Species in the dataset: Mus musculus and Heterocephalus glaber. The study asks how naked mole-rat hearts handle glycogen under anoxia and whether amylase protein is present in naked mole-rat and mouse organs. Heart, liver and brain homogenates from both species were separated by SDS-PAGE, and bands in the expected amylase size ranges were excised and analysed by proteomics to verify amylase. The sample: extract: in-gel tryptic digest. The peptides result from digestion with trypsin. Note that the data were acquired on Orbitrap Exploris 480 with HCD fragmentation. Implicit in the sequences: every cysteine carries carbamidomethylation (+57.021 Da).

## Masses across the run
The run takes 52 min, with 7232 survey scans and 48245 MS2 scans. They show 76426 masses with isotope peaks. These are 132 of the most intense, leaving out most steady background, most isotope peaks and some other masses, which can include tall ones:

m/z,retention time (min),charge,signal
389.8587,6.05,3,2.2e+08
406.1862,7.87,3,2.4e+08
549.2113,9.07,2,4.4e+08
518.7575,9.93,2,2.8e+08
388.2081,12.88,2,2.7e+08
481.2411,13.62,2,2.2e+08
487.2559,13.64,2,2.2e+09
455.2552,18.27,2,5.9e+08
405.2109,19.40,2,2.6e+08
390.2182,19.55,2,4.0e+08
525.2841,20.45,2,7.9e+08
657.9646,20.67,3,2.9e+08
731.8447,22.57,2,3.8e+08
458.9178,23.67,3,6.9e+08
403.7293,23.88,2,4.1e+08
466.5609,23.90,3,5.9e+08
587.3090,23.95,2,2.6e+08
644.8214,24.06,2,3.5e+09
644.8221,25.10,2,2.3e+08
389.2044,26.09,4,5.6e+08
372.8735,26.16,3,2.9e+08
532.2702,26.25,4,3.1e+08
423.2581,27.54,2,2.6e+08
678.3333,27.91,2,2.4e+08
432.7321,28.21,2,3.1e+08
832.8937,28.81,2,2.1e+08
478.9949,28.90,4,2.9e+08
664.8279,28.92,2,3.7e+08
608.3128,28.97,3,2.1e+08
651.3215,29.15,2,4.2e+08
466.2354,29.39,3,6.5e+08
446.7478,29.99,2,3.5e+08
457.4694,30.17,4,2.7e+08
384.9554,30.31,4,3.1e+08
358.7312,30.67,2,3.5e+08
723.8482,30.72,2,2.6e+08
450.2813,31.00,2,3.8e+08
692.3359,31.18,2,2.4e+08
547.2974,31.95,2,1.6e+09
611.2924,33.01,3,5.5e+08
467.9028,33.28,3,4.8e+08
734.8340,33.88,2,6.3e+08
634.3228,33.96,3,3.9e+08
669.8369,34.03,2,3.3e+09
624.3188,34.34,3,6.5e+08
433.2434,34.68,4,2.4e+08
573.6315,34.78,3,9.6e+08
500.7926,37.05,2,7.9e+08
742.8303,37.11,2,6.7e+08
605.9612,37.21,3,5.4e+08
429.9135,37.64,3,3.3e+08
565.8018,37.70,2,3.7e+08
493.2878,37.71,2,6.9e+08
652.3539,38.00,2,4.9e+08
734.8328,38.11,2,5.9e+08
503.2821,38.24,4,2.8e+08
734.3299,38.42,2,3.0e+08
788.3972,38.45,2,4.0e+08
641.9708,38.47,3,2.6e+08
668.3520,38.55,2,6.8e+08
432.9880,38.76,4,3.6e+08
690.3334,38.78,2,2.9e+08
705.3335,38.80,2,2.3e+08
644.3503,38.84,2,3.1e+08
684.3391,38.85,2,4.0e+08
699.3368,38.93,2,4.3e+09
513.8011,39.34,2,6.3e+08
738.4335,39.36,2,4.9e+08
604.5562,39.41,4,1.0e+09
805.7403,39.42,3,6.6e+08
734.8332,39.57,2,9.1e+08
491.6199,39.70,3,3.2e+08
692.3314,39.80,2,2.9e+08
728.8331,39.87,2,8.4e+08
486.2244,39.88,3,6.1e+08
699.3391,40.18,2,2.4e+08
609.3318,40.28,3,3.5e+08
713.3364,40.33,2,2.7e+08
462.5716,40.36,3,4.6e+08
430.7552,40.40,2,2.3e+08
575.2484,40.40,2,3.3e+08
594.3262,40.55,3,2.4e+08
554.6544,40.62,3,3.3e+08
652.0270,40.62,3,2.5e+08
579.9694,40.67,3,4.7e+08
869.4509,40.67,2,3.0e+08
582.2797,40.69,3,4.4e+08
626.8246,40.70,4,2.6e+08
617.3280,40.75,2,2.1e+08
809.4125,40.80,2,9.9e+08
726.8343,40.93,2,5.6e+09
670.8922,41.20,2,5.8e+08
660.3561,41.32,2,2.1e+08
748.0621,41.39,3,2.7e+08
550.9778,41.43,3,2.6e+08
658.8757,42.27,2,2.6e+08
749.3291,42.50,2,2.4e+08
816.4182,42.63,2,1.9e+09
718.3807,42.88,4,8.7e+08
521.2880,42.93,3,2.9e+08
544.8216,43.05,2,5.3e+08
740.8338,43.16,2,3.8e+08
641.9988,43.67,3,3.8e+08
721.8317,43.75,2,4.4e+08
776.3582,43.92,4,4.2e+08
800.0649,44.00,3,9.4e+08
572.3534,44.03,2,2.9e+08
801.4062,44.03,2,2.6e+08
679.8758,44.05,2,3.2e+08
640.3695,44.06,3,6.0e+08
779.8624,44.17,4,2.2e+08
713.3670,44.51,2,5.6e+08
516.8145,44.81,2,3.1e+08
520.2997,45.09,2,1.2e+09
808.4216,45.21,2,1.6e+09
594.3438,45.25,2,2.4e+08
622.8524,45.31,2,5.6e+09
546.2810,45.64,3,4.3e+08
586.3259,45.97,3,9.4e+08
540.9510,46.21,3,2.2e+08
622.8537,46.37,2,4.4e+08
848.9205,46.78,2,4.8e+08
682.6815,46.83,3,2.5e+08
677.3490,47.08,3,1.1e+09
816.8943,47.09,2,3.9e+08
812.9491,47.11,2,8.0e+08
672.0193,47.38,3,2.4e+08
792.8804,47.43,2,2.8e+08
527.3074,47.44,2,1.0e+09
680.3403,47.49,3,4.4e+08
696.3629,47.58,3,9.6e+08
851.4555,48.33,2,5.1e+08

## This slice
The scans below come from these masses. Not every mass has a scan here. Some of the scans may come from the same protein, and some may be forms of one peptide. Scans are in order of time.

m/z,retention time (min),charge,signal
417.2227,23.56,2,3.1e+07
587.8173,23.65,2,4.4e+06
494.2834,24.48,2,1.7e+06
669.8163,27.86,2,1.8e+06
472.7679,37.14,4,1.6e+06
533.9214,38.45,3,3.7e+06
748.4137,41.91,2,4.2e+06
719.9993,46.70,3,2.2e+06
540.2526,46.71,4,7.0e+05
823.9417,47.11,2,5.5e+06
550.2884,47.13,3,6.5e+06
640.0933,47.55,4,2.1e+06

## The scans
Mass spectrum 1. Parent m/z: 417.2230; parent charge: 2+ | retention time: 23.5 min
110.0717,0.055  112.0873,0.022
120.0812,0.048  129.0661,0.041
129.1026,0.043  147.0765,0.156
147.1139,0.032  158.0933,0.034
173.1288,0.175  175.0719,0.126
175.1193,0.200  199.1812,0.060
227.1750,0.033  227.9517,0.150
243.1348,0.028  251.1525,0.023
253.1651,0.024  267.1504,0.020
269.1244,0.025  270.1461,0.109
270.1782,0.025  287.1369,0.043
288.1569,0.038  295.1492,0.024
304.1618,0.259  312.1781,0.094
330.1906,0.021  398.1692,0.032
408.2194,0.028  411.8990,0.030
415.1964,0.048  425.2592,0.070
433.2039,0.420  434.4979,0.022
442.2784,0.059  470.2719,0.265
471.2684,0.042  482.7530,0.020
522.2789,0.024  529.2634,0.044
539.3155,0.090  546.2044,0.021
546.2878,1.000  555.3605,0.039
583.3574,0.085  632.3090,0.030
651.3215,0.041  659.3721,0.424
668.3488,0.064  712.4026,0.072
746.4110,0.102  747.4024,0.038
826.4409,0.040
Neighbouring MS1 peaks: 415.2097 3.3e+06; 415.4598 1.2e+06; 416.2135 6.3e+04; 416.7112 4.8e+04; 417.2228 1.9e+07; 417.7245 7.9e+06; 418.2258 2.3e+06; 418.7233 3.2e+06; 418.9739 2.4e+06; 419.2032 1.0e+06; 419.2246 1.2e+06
Shortlist:
  SSILEER - firm
Fragment matches: 112.0873 -> immonium R-17 | 147.0765 -> a2 | 158.0933 -> y1-17 | 175.0719 -> b2 | 175.1193 -> y1 | 199.1812 -> int(IL-28) | 227.1750 -> int(IL) | 243.1348 -> int(LE) | 270.1461 -> b3-18 | 287.1369 -> y2-17 | 288.1569 -> b3 | 304.1618 -> y2 | 330.1906 -> y5^2+ | 408.2194 -> p-18^2+ | 415.1964 -> y3-18 | 433.2039 -> y3 | 529.2634 -> y4-17 | 546.2878 -> y4 | 659.3721 -> y5 | 746.4110 -> y6
Probable co-eluting peptide: LRAEIENLHR [z=3] - 312.1781 -> y2 | 425.2592 -> y3 | 470.2719 -> b4 | 583.3574 -> b5 | 668.3488 -> y5 | 712.4026 -> b6 | 826.4409 -> b7

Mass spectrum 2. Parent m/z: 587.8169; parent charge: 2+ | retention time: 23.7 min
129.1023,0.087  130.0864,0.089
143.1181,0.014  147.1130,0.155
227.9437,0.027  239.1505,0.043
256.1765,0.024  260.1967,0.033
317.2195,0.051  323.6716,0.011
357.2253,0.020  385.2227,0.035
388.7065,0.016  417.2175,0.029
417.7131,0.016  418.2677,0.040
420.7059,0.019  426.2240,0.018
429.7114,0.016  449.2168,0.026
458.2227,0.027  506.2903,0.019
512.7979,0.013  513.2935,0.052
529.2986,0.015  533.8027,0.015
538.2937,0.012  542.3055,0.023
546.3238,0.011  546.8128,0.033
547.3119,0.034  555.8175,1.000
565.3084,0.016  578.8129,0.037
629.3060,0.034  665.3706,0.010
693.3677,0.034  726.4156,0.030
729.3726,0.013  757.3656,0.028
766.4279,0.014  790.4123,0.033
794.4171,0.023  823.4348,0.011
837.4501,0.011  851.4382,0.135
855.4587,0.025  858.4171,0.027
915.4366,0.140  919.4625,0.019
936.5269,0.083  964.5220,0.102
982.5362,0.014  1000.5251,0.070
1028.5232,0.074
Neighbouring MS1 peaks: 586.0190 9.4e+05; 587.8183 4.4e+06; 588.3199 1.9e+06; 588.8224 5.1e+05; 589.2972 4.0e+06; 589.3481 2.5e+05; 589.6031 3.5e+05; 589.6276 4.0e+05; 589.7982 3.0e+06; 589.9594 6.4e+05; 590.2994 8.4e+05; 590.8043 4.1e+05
Shortlist:
  VREPM[+15.9949]QTGIK - firm
Fragment matches: 129.1023 -> y1-18 | 130.0864 -> y1-17 | 147.1130 -> y1 | 239.1505 -> b2-17 | 256.1765 -> b2 | 260.1967 -> y2 | 317.2195 -> y3 | 357.2253 -> a3 | 385.2227 -> b3 | 418.2677 -> y4 | 420.7059 -> b7-18^2+ | 429.7114 -> b7^2+ | 449.2168 -> b8-18^2+ | 458.2227 -> b8^2+ | 529.2986 -> y5-17 | 546.3238 -> y5 | 555.8175 -> p-64^2+ | 565.3084 -> b5-64 | 578.8129 -> p-18^2+ | 629.3060 -> b5 | 693.3677 -> y6 | 726.4156 -> y7-64 | 729.3726 -> a6 | 757.3656 -> b6 | 790.4123 -> y7 | 794.4171 -> b7-64 | 851.4382 -> b8-64 | 855.4587 -> y8-64 | 858.4171 -> b7 | 915.4366 -> b8 | 919.4625 -> y8 | 964.5220 -> b9-64 | 1000.5251 -> a9 | 1028.5232 -> b9

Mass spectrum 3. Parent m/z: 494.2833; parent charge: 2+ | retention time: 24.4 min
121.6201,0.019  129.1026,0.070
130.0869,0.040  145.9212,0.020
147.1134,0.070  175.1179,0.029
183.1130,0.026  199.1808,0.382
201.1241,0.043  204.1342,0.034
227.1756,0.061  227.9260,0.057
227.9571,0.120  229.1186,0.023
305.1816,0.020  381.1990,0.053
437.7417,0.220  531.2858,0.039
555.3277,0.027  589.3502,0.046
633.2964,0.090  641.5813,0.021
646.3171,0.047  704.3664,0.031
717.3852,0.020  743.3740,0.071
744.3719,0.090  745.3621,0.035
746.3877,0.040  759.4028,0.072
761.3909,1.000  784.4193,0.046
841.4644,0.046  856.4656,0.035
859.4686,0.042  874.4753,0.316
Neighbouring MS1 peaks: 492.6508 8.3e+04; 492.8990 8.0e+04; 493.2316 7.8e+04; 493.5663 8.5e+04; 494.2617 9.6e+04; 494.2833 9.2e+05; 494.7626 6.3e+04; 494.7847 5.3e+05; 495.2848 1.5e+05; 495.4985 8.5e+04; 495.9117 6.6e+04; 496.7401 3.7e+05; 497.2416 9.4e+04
Shortlist:
  IIGDRQTGK - firm
Fragment matches: 129.1026 -> y1-18 | 130.0869 -> y1-17 | 147.1134 -> y1 | 199.1808 -> a2 | 204.1342 -> y2 | 227.1756 -> b2 | 305.1816 -> y3 | 381.1990 -> y7^2+ | 437.7417 -> y8^2+ | 555.3277 -> b5 | 589.3502 -> y5 | 704.3664 -> y6 | 743.3740 -> y7-18 | 744.3719 -> y7-17 | 761.3909 -> y7 | 841.4644 -> b8 | 856.4656 -> y8-18 | 874.4753 -> y8

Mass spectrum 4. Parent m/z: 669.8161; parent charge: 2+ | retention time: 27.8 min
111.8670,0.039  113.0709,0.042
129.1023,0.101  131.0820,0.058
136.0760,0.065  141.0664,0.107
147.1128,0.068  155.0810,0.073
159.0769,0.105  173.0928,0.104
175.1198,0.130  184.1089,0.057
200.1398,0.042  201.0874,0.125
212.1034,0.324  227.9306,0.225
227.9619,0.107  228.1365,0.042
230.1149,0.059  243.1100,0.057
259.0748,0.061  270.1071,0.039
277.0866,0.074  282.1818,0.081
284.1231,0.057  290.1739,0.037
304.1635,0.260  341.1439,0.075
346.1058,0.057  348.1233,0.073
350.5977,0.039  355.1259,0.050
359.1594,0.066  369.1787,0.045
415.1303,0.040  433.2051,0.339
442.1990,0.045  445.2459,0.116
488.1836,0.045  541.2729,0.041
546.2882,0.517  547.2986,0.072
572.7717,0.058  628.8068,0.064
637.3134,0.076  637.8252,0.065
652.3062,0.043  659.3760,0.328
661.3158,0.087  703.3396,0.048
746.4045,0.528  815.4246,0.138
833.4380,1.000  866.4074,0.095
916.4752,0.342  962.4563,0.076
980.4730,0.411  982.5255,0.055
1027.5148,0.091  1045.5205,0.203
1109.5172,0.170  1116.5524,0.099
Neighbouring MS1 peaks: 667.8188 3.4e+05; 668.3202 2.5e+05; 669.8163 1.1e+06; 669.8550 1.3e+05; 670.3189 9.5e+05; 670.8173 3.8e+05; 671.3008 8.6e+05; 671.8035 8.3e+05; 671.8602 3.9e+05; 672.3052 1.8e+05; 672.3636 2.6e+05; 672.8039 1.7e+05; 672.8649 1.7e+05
Against scan 1, the neutral mass is about 505.19 Da heavier. Recurring here: scan 1's y1, y2, y3, y4, y5 and y6.
Shortlist:
  GTAEM[+15.9949]SSILEER - firm
Fragment matches: 131.0820 -> a2 | 141.0664 -> b2-18 | 155.0810 -> int(TA-18) | 159.0769 -> b2 | 173.0928 -> int(TA) | 175.1198 -> y1 | 201.0874 -> int(AE) | 212.1034 -> b3-18 | 230.1149 -> b3 | 259.0748 -> int(EM[+15.9949]-18) | 277.0866 -> int(EM[+15.9949]) | 304.1635 -> y2 | 341.1439 -> b4-18 | 348.1233 -> int(AEM[+15.9949]) | 359.1594 -> b4 | 433.2051 -> y3 | 488.1836 -> b5-18 | 546.2882 -> y4 | 659.3760 -> y5 | 746.4045 -> y6 | 815.4246 -> y7-18 | 833.4380 -> y7 | 916.4752 -> y8-64 | 962.4563 -> y8-18 | 980.4730 -> y8 | 1045.5205 -> y9-64 | 1109.5172 -> y9 | 1116.5524 -> y10-64

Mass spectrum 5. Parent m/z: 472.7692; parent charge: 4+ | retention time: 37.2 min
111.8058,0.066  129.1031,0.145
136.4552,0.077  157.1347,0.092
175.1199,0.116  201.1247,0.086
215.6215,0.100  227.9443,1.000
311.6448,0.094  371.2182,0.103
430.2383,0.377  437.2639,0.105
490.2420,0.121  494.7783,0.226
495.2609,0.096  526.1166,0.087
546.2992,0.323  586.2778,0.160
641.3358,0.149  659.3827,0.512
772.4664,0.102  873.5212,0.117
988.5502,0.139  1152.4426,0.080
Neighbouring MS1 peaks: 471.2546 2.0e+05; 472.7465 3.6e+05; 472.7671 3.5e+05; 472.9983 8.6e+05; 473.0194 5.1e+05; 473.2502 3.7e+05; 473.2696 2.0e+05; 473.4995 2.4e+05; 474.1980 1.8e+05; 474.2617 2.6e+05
Shortlist:
  QTGKTSIAIDTIIN[+0.9840]QKR - tentative
  QTGKTSIAIDTIINQ[+0.9840]KR - speculative
Localization is not certain.
Fragment matches, assuming the first: 175.1199 -> y1 | 201.1247 -> int(SI) | 437.2639 -> y7^2+ | 494.7783 -> y8^2+ | 546.2992 -> y4 | 659.3827 -> y5 | 772.4664 -> y6 | 873.5212 -> y7 | 988.5502 -> y8

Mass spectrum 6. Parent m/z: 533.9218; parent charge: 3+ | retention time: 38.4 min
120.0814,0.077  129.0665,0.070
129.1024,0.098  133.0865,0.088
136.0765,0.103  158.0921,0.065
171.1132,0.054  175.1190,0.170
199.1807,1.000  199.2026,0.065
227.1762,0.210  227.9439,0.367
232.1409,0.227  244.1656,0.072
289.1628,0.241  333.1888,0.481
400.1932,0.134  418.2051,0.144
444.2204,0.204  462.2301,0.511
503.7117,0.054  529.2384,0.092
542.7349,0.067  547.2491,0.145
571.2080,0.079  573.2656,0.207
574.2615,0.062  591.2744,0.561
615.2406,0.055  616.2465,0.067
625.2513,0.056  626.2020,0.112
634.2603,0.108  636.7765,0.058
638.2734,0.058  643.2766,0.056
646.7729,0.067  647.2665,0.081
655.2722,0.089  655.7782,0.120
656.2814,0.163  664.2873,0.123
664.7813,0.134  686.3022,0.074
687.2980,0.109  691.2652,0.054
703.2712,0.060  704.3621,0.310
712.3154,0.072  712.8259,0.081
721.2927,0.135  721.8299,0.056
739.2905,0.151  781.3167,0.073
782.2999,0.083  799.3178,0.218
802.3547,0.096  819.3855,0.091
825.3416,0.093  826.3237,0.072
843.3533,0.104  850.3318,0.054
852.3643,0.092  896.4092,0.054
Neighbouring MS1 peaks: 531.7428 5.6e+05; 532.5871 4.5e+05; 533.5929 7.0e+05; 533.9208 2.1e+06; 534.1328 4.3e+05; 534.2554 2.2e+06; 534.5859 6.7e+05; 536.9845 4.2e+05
Shortlist:
  ILGADTSVDLEETGR + an aluminium ion in place of three protons (+23.958 Da) (site open) - good
Fragment matches: 129.0665 -> int(GA) | 158.0921 -> y1-17 | 171.1132 -> int(LG) | 175.1190 -> y1 | 199.1807 -> a2 | 227.1762 -> b2 | 232.1409 -> y2 | 333.1888 -> y3 | 444.2204 -> y4-18 | 462.2301 -> y4 | 573.2656 -> y5-18 | 591.2744 -> y5 | 687.2980 -> y13^2+ | 704.3621 -> y6 | 825.3416 -> y7-18 | 826.3237 -> y7-17 | 843.3533 -> y7 | 896.4092 -> b9

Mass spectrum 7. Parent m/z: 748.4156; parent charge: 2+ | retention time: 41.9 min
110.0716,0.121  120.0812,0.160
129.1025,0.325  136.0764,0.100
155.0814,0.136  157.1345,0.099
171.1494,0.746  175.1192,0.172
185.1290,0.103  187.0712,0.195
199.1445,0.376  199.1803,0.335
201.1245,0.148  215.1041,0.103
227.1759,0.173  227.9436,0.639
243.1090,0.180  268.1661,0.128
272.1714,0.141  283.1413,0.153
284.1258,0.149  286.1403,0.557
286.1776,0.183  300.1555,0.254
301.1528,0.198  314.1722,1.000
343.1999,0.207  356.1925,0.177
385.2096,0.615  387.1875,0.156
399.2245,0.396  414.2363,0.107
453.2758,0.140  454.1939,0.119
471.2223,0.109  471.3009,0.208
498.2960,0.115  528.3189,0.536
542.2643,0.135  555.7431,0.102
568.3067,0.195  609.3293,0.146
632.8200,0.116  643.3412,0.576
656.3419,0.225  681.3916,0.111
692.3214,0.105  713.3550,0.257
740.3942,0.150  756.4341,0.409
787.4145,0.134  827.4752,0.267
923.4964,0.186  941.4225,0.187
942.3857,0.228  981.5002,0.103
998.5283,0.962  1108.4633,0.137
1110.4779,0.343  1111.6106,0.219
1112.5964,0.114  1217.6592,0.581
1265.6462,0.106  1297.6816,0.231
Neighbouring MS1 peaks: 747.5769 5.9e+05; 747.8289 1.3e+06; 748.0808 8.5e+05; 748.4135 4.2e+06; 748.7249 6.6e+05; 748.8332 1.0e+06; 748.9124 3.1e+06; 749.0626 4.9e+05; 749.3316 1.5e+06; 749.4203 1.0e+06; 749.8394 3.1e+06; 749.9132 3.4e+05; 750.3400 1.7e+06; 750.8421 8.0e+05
Shortlist:
  VVDALGNAIDGKGPIG - good
Fragment matches: 155.0814 -> int(GP) | 157.1345 -> int(AL-28) | 171.1494 -> a2 | 185.1290 -> int(AL) | 187.0712 -> int(DA) | 199.1445 -> b2 | 215.1041 -> int(VD) | 243.1090 -> int(GNA) | 268.1661 -> y3-18 | 286.1403 -> int(VDA) | 286.1776 -> y3 | 300.1555 -> int(DAL) | 301.1528 -> int(DGK) | 314.1722 -> b3 | 343.1999 -> y4 | 356.1925 -> int(ALGN) | 385.2096 -> b4 | 399.2245 -> int(VDAL) | 414.2363 -> y9^2+ | 471.3009 -> y5 | 498.2960 -> b5 | 528.3189 -> y6 | 568.3067 -> b12-18^2+ | 643.3412 -> y7 | 740.3942 -> b8 | 756.4341 -> y8 | 827.4752 -> y9 | 923.4964 -> y10-18 | 981.5002 -> y11-17 | 998.5283 -> y11 | 1111.6106 -> y12 | 1297.6816 -> y14

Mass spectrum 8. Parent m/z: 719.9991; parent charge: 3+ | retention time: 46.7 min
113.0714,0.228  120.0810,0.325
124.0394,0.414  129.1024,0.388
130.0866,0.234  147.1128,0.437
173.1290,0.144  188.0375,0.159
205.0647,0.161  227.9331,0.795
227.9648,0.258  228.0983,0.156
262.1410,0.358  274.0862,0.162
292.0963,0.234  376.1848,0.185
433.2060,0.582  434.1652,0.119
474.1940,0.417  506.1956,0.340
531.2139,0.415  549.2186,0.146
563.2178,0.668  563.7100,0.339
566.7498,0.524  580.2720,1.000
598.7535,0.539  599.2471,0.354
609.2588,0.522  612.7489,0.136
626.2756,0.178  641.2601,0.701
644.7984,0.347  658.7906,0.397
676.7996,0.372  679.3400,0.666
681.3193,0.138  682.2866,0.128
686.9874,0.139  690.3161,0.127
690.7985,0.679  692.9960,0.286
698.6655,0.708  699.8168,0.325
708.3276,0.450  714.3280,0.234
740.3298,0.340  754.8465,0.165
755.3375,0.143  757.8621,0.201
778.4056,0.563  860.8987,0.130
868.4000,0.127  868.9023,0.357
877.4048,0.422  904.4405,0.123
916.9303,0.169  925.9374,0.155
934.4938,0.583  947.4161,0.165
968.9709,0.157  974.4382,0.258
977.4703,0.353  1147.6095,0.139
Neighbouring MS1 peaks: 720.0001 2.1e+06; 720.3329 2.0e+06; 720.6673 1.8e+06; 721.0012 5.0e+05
Shortlist:
  GM[+15.9949]SLNLEPDNVGVVVFGNDK plus a calcium ion in place of two protons (+37.947 Da), site not determined - good
Fragment matches: 120.0810 -> immonium F | 129.1024 -> y1-18 | 130.0866 -> y1-17 | 147.1128 -> y1 | 205.0647 -> b2 | 228.0983 -> b3-64 | 262.1410 -> y2 | 274.0862 -> b3-18 | 292.0963 -> b3 | 376.1848 -> y3 | 433.2060 -> y4 | 434.1652 -> int(FGND) | 580.2720 -> y5 | 679.3400 -> y6 | 690.3161 -> y13-18^2+ | 690.7985 -> y13-17^2+ | 698.6655 -> p-64^3+ | 714.3280 -> p-17^3+ | 754.8465 -> y14-18^2+ | 755.3375 -> y14-17^2+ | 778.4056 -> y7 | 868.4000 -> y16-18^2+ | 868.9023 -> y16-17^2+ | 877.4048 -> y16^2+ | 934.4938 -> y9 | 977.4703 -> y18^2+ | 1147.6095 -> y11

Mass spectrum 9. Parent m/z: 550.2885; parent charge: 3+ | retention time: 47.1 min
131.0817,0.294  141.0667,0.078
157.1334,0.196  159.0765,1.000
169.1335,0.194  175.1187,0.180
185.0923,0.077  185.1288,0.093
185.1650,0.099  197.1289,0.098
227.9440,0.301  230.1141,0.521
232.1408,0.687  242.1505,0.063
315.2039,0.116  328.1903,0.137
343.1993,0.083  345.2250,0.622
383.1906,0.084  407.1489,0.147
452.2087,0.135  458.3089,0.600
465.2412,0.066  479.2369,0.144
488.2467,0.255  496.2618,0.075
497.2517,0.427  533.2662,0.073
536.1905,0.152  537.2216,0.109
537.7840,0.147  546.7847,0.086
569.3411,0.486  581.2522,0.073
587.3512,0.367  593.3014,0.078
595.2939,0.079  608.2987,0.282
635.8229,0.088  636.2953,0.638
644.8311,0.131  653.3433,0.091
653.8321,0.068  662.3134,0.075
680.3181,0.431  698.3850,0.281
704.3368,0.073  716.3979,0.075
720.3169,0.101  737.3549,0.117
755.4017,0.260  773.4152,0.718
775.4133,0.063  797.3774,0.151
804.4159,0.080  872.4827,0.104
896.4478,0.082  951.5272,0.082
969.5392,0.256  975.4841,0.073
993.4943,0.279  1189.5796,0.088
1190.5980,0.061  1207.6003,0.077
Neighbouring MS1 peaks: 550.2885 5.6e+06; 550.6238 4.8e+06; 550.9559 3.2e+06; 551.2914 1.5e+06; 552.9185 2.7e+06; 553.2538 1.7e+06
Shortlist:
  TGAIVDVPVGEELLGR, carrying an aluminium ion in place of three protons (+23.958 Da) at an undetermined site - good
Fragment matches: 131.0817 -> a2 | 141.0667 -> b2-18 | 157.1334 -> int(AI-28) | 159.0765 -> b2 | 169.1335 -> int(VP-28) | 175.1187 -> y1 | 185.1288 -> int(AI) | 197.1289 -> int(VP) | 230.1141 -> b3 | 232.1408 -> y2 | 242.1505 -> int(GAI) | 315.2039 -> a4 | 343.1993 -> b4 | 345.2250 -> y3 | 383.1906 -> int(PVGE) | 458.3089 -> y4 | 569.3411 -> y5-18 | 581.2522 -> b6 | 587.3512 -> y5 | 595.2939 -> y11-18^2+ | 644.8311 -> y12-18^2+ | 653.8321 -> y12^2+ | 662.3134 -> b7-18 | 680.3181 -> b7 | 698.3850 -> y6-18 | 716.3979 -> y6 | 755.4017 -> y7-18 | 773.4152 -> y7 | 872.4827 -> y8 | 951.5272 -> y9-18 | 969.5392 -> y9 | 1189.5796 -> y11-18 | 1207.6003 -> y11

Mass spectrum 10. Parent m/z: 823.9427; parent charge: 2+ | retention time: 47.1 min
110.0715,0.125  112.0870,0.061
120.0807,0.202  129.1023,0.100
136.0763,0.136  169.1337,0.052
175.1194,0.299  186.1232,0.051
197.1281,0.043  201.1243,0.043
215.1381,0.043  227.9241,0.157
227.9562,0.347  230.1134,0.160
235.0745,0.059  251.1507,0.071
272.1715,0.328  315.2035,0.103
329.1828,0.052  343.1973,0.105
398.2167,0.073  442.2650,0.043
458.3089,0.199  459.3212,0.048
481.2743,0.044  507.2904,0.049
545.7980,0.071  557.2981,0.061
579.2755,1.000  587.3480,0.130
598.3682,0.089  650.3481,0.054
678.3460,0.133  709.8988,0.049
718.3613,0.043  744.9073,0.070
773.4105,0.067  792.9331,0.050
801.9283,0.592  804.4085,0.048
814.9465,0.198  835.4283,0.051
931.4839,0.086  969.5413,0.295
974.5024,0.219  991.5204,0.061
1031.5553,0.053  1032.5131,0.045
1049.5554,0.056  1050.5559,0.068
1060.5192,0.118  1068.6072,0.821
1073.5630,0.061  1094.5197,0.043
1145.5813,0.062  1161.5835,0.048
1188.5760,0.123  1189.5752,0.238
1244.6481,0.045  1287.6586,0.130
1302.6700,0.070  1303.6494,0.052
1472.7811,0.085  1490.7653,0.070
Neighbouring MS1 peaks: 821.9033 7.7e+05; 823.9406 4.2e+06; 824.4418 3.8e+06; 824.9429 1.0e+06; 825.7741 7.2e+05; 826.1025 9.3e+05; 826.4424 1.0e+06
Relative to scan 9, the neutral mass is about 1.97 Da lighter. Shared peaks include that scan's b3, b4, y1, y4, y5, y7 and y9. Shifted by that mass: that scan's b6 to 579.2755, b7 to 678.3460.
Shortlist:
  TGAIVDVPVGEELLGR with a sodium ion in place of a proton (+21.982 Da); the site is not settled - good
Fragment matches: 112.0870 -> immonium R-17 | 169.1337 -> int(VP-28) | 175.1194 -> y1 | 197.1281 -> int(VP) | 230.1134 -> b3 | 315.2035 -> a4 | 343.1973 -> b4 | 442.2650 -> b5 | 458.3089 -> y4 | 579.2755 -> b6 | 587.3480 -> y5 | 650.3481 -> a7 | 678.3460 -> b7 | 744.9073 -> y14^2+ | 773.4105 -> y7 | 814.9465 -> p-18^2+ | 931.4839 -> b10 | 969.5413 -> y9 | 1060.5192 -> b11 | 1068.6072 -> y10 | 1161.5835 -> a12 | 1188.5760 -> y11-17 | 1189.5752 -> b12 | 1287.6586 -> y12-17 | 1302.6700 -> b13 | 1472.7811 -> b15

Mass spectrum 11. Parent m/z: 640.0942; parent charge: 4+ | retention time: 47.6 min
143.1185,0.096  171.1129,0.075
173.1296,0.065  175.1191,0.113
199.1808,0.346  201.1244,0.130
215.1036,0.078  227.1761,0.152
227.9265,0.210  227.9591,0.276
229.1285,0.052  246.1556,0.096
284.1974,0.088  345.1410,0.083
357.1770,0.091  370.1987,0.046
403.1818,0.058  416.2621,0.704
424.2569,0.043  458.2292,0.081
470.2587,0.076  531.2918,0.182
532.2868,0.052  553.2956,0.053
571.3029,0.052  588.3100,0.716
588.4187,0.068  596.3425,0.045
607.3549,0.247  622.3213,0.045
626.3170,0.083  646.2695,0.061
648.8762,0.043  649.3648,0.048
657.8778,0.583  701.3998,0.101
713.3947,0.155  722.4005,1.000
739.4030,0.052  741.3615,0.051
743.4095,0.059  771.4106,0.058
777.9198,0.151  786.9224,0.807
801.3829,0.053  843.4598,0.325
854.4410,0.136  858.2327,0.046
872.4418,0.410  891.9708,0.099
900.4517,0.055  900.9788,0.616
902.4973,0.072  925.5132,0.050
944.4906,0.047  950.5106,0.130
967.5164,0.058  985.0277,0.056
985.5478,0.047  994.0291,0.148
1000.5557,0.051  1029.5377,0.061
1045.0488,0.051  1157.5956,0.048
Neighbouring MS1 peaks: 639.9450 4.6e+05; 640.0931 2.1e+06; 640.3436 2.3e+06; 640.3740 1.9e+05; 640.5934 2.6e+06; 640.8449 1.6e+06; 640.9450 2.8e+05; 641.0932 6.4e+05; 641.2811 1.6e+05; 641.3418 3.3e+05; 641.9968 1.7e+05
Shortlist:
  ILGADTSVDLEETGRVLSIGDGIAR - firm
Fragment matches: 143.1185 -> int(LG-28) | 171.1129 -> int(LG) | 173.1296 -> int(LS-28) | 175.1191 -> y1 | 199.1808 -> a2 | 201.1244 -> int(LS) | 215.1036 -> int(VD) | 227.1761 -> b2 | 229.1285 -> y2-17 | 246.1556 -> y2 | 284.1974 -> b3 | 345.1410 -> int(GADT) | 357.1770 -> int(LGAD) | 403.1818 -> int(DTSV) | 416.2621 -> y4 | 470.2587 -> b5 | 531.2918 -> y5 | 553.2956 -> b6-18 | 571.3029 -> b6 | 588.3100 -> y6 | 607.3549 -> y12^2+ | 648.8762 -> y13-18^2+ | 649.3648 -> y13-17^2+ | 657.8778 -> y13^2+ | 701.3998 -> y7 | 713.3947 -> y14-18^2+ | 722.4005 -> y14^2+ | 739.4030 -> b8-18 | 777.9198 -> y15-18^2+ | 786.9224 -> y15^2+ | 843.4598 -> y16^2+ | 872.4418 -> b9 | 891.9708 -> y17-18^2+ | 900.9788 -> y17^2+ | 950.5106 -> y18^2+ | 967.5164 -> b10-18 | 985.0277 -> y19-18^2+ | 994.0291 -> y19^2+

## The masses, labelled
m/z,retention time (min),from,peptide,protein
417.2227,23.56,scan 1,SSILEER,Atp5f1a
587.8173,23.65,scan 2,VREPM[+15.9949]QTGIK,Atp5f1a
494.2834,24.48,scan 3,IIGDRQTGK,Atp5f1a
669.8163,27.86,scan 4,GTAEM[+15.9949]SSILEER,Atp5f1a
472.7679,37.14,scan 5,QTGKTSIAIDTIIN[+0.9840]QKR (site uncertain),Atp5f1a
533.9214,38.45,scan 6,"ILGADTSVDLEETGR, carrying an aluminium ion in place of three protons (+23.958 Da) at an undetermined site",Atp5f1a
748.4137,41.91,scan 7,VVDALGNAIDGKGPIG,Atp5f1a
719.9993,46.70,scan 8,GM[+15.9949]SLNLEPDNVGVVVFGNDK with a calcium ion in place of two protons (+37.947 Da) (unlocalised),Atp5f1a
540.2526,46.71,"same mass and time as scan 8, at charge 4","GM[+15.9949]SLNLEPDNVGVVVFGNDK, carrying a calcium ion in place of two protons (+37.947 Da) at an undetermined site",Atp5f1a
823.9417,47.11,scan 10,"TGAIVDVPVGEELLGR plus a sodium ion in place of a proton (+21.982 Da), site not determined",Atp5f1a
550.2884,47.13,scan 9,TGAIVDVPVGEELLGR with an aluminium ion in place of three protons (+23.958 Da); the site is not settled,Atp5f1a
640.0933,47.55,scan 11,ILGADTSVDLEETGRVLSIGDGIAR,Atp5f1a

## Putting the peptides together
- Scans 1, 2, 3, 4, 5, 6, 7, 8, 9, 10 and 11: 10 peptides of ATP synthase F(1) complex subunit alpha, mitochondrial (Atp5f1a, Q03265, Mus musculus). These scans cover residues 47-83, 104-123, 134-165, 185-194 and 210-231 of its 553 residues.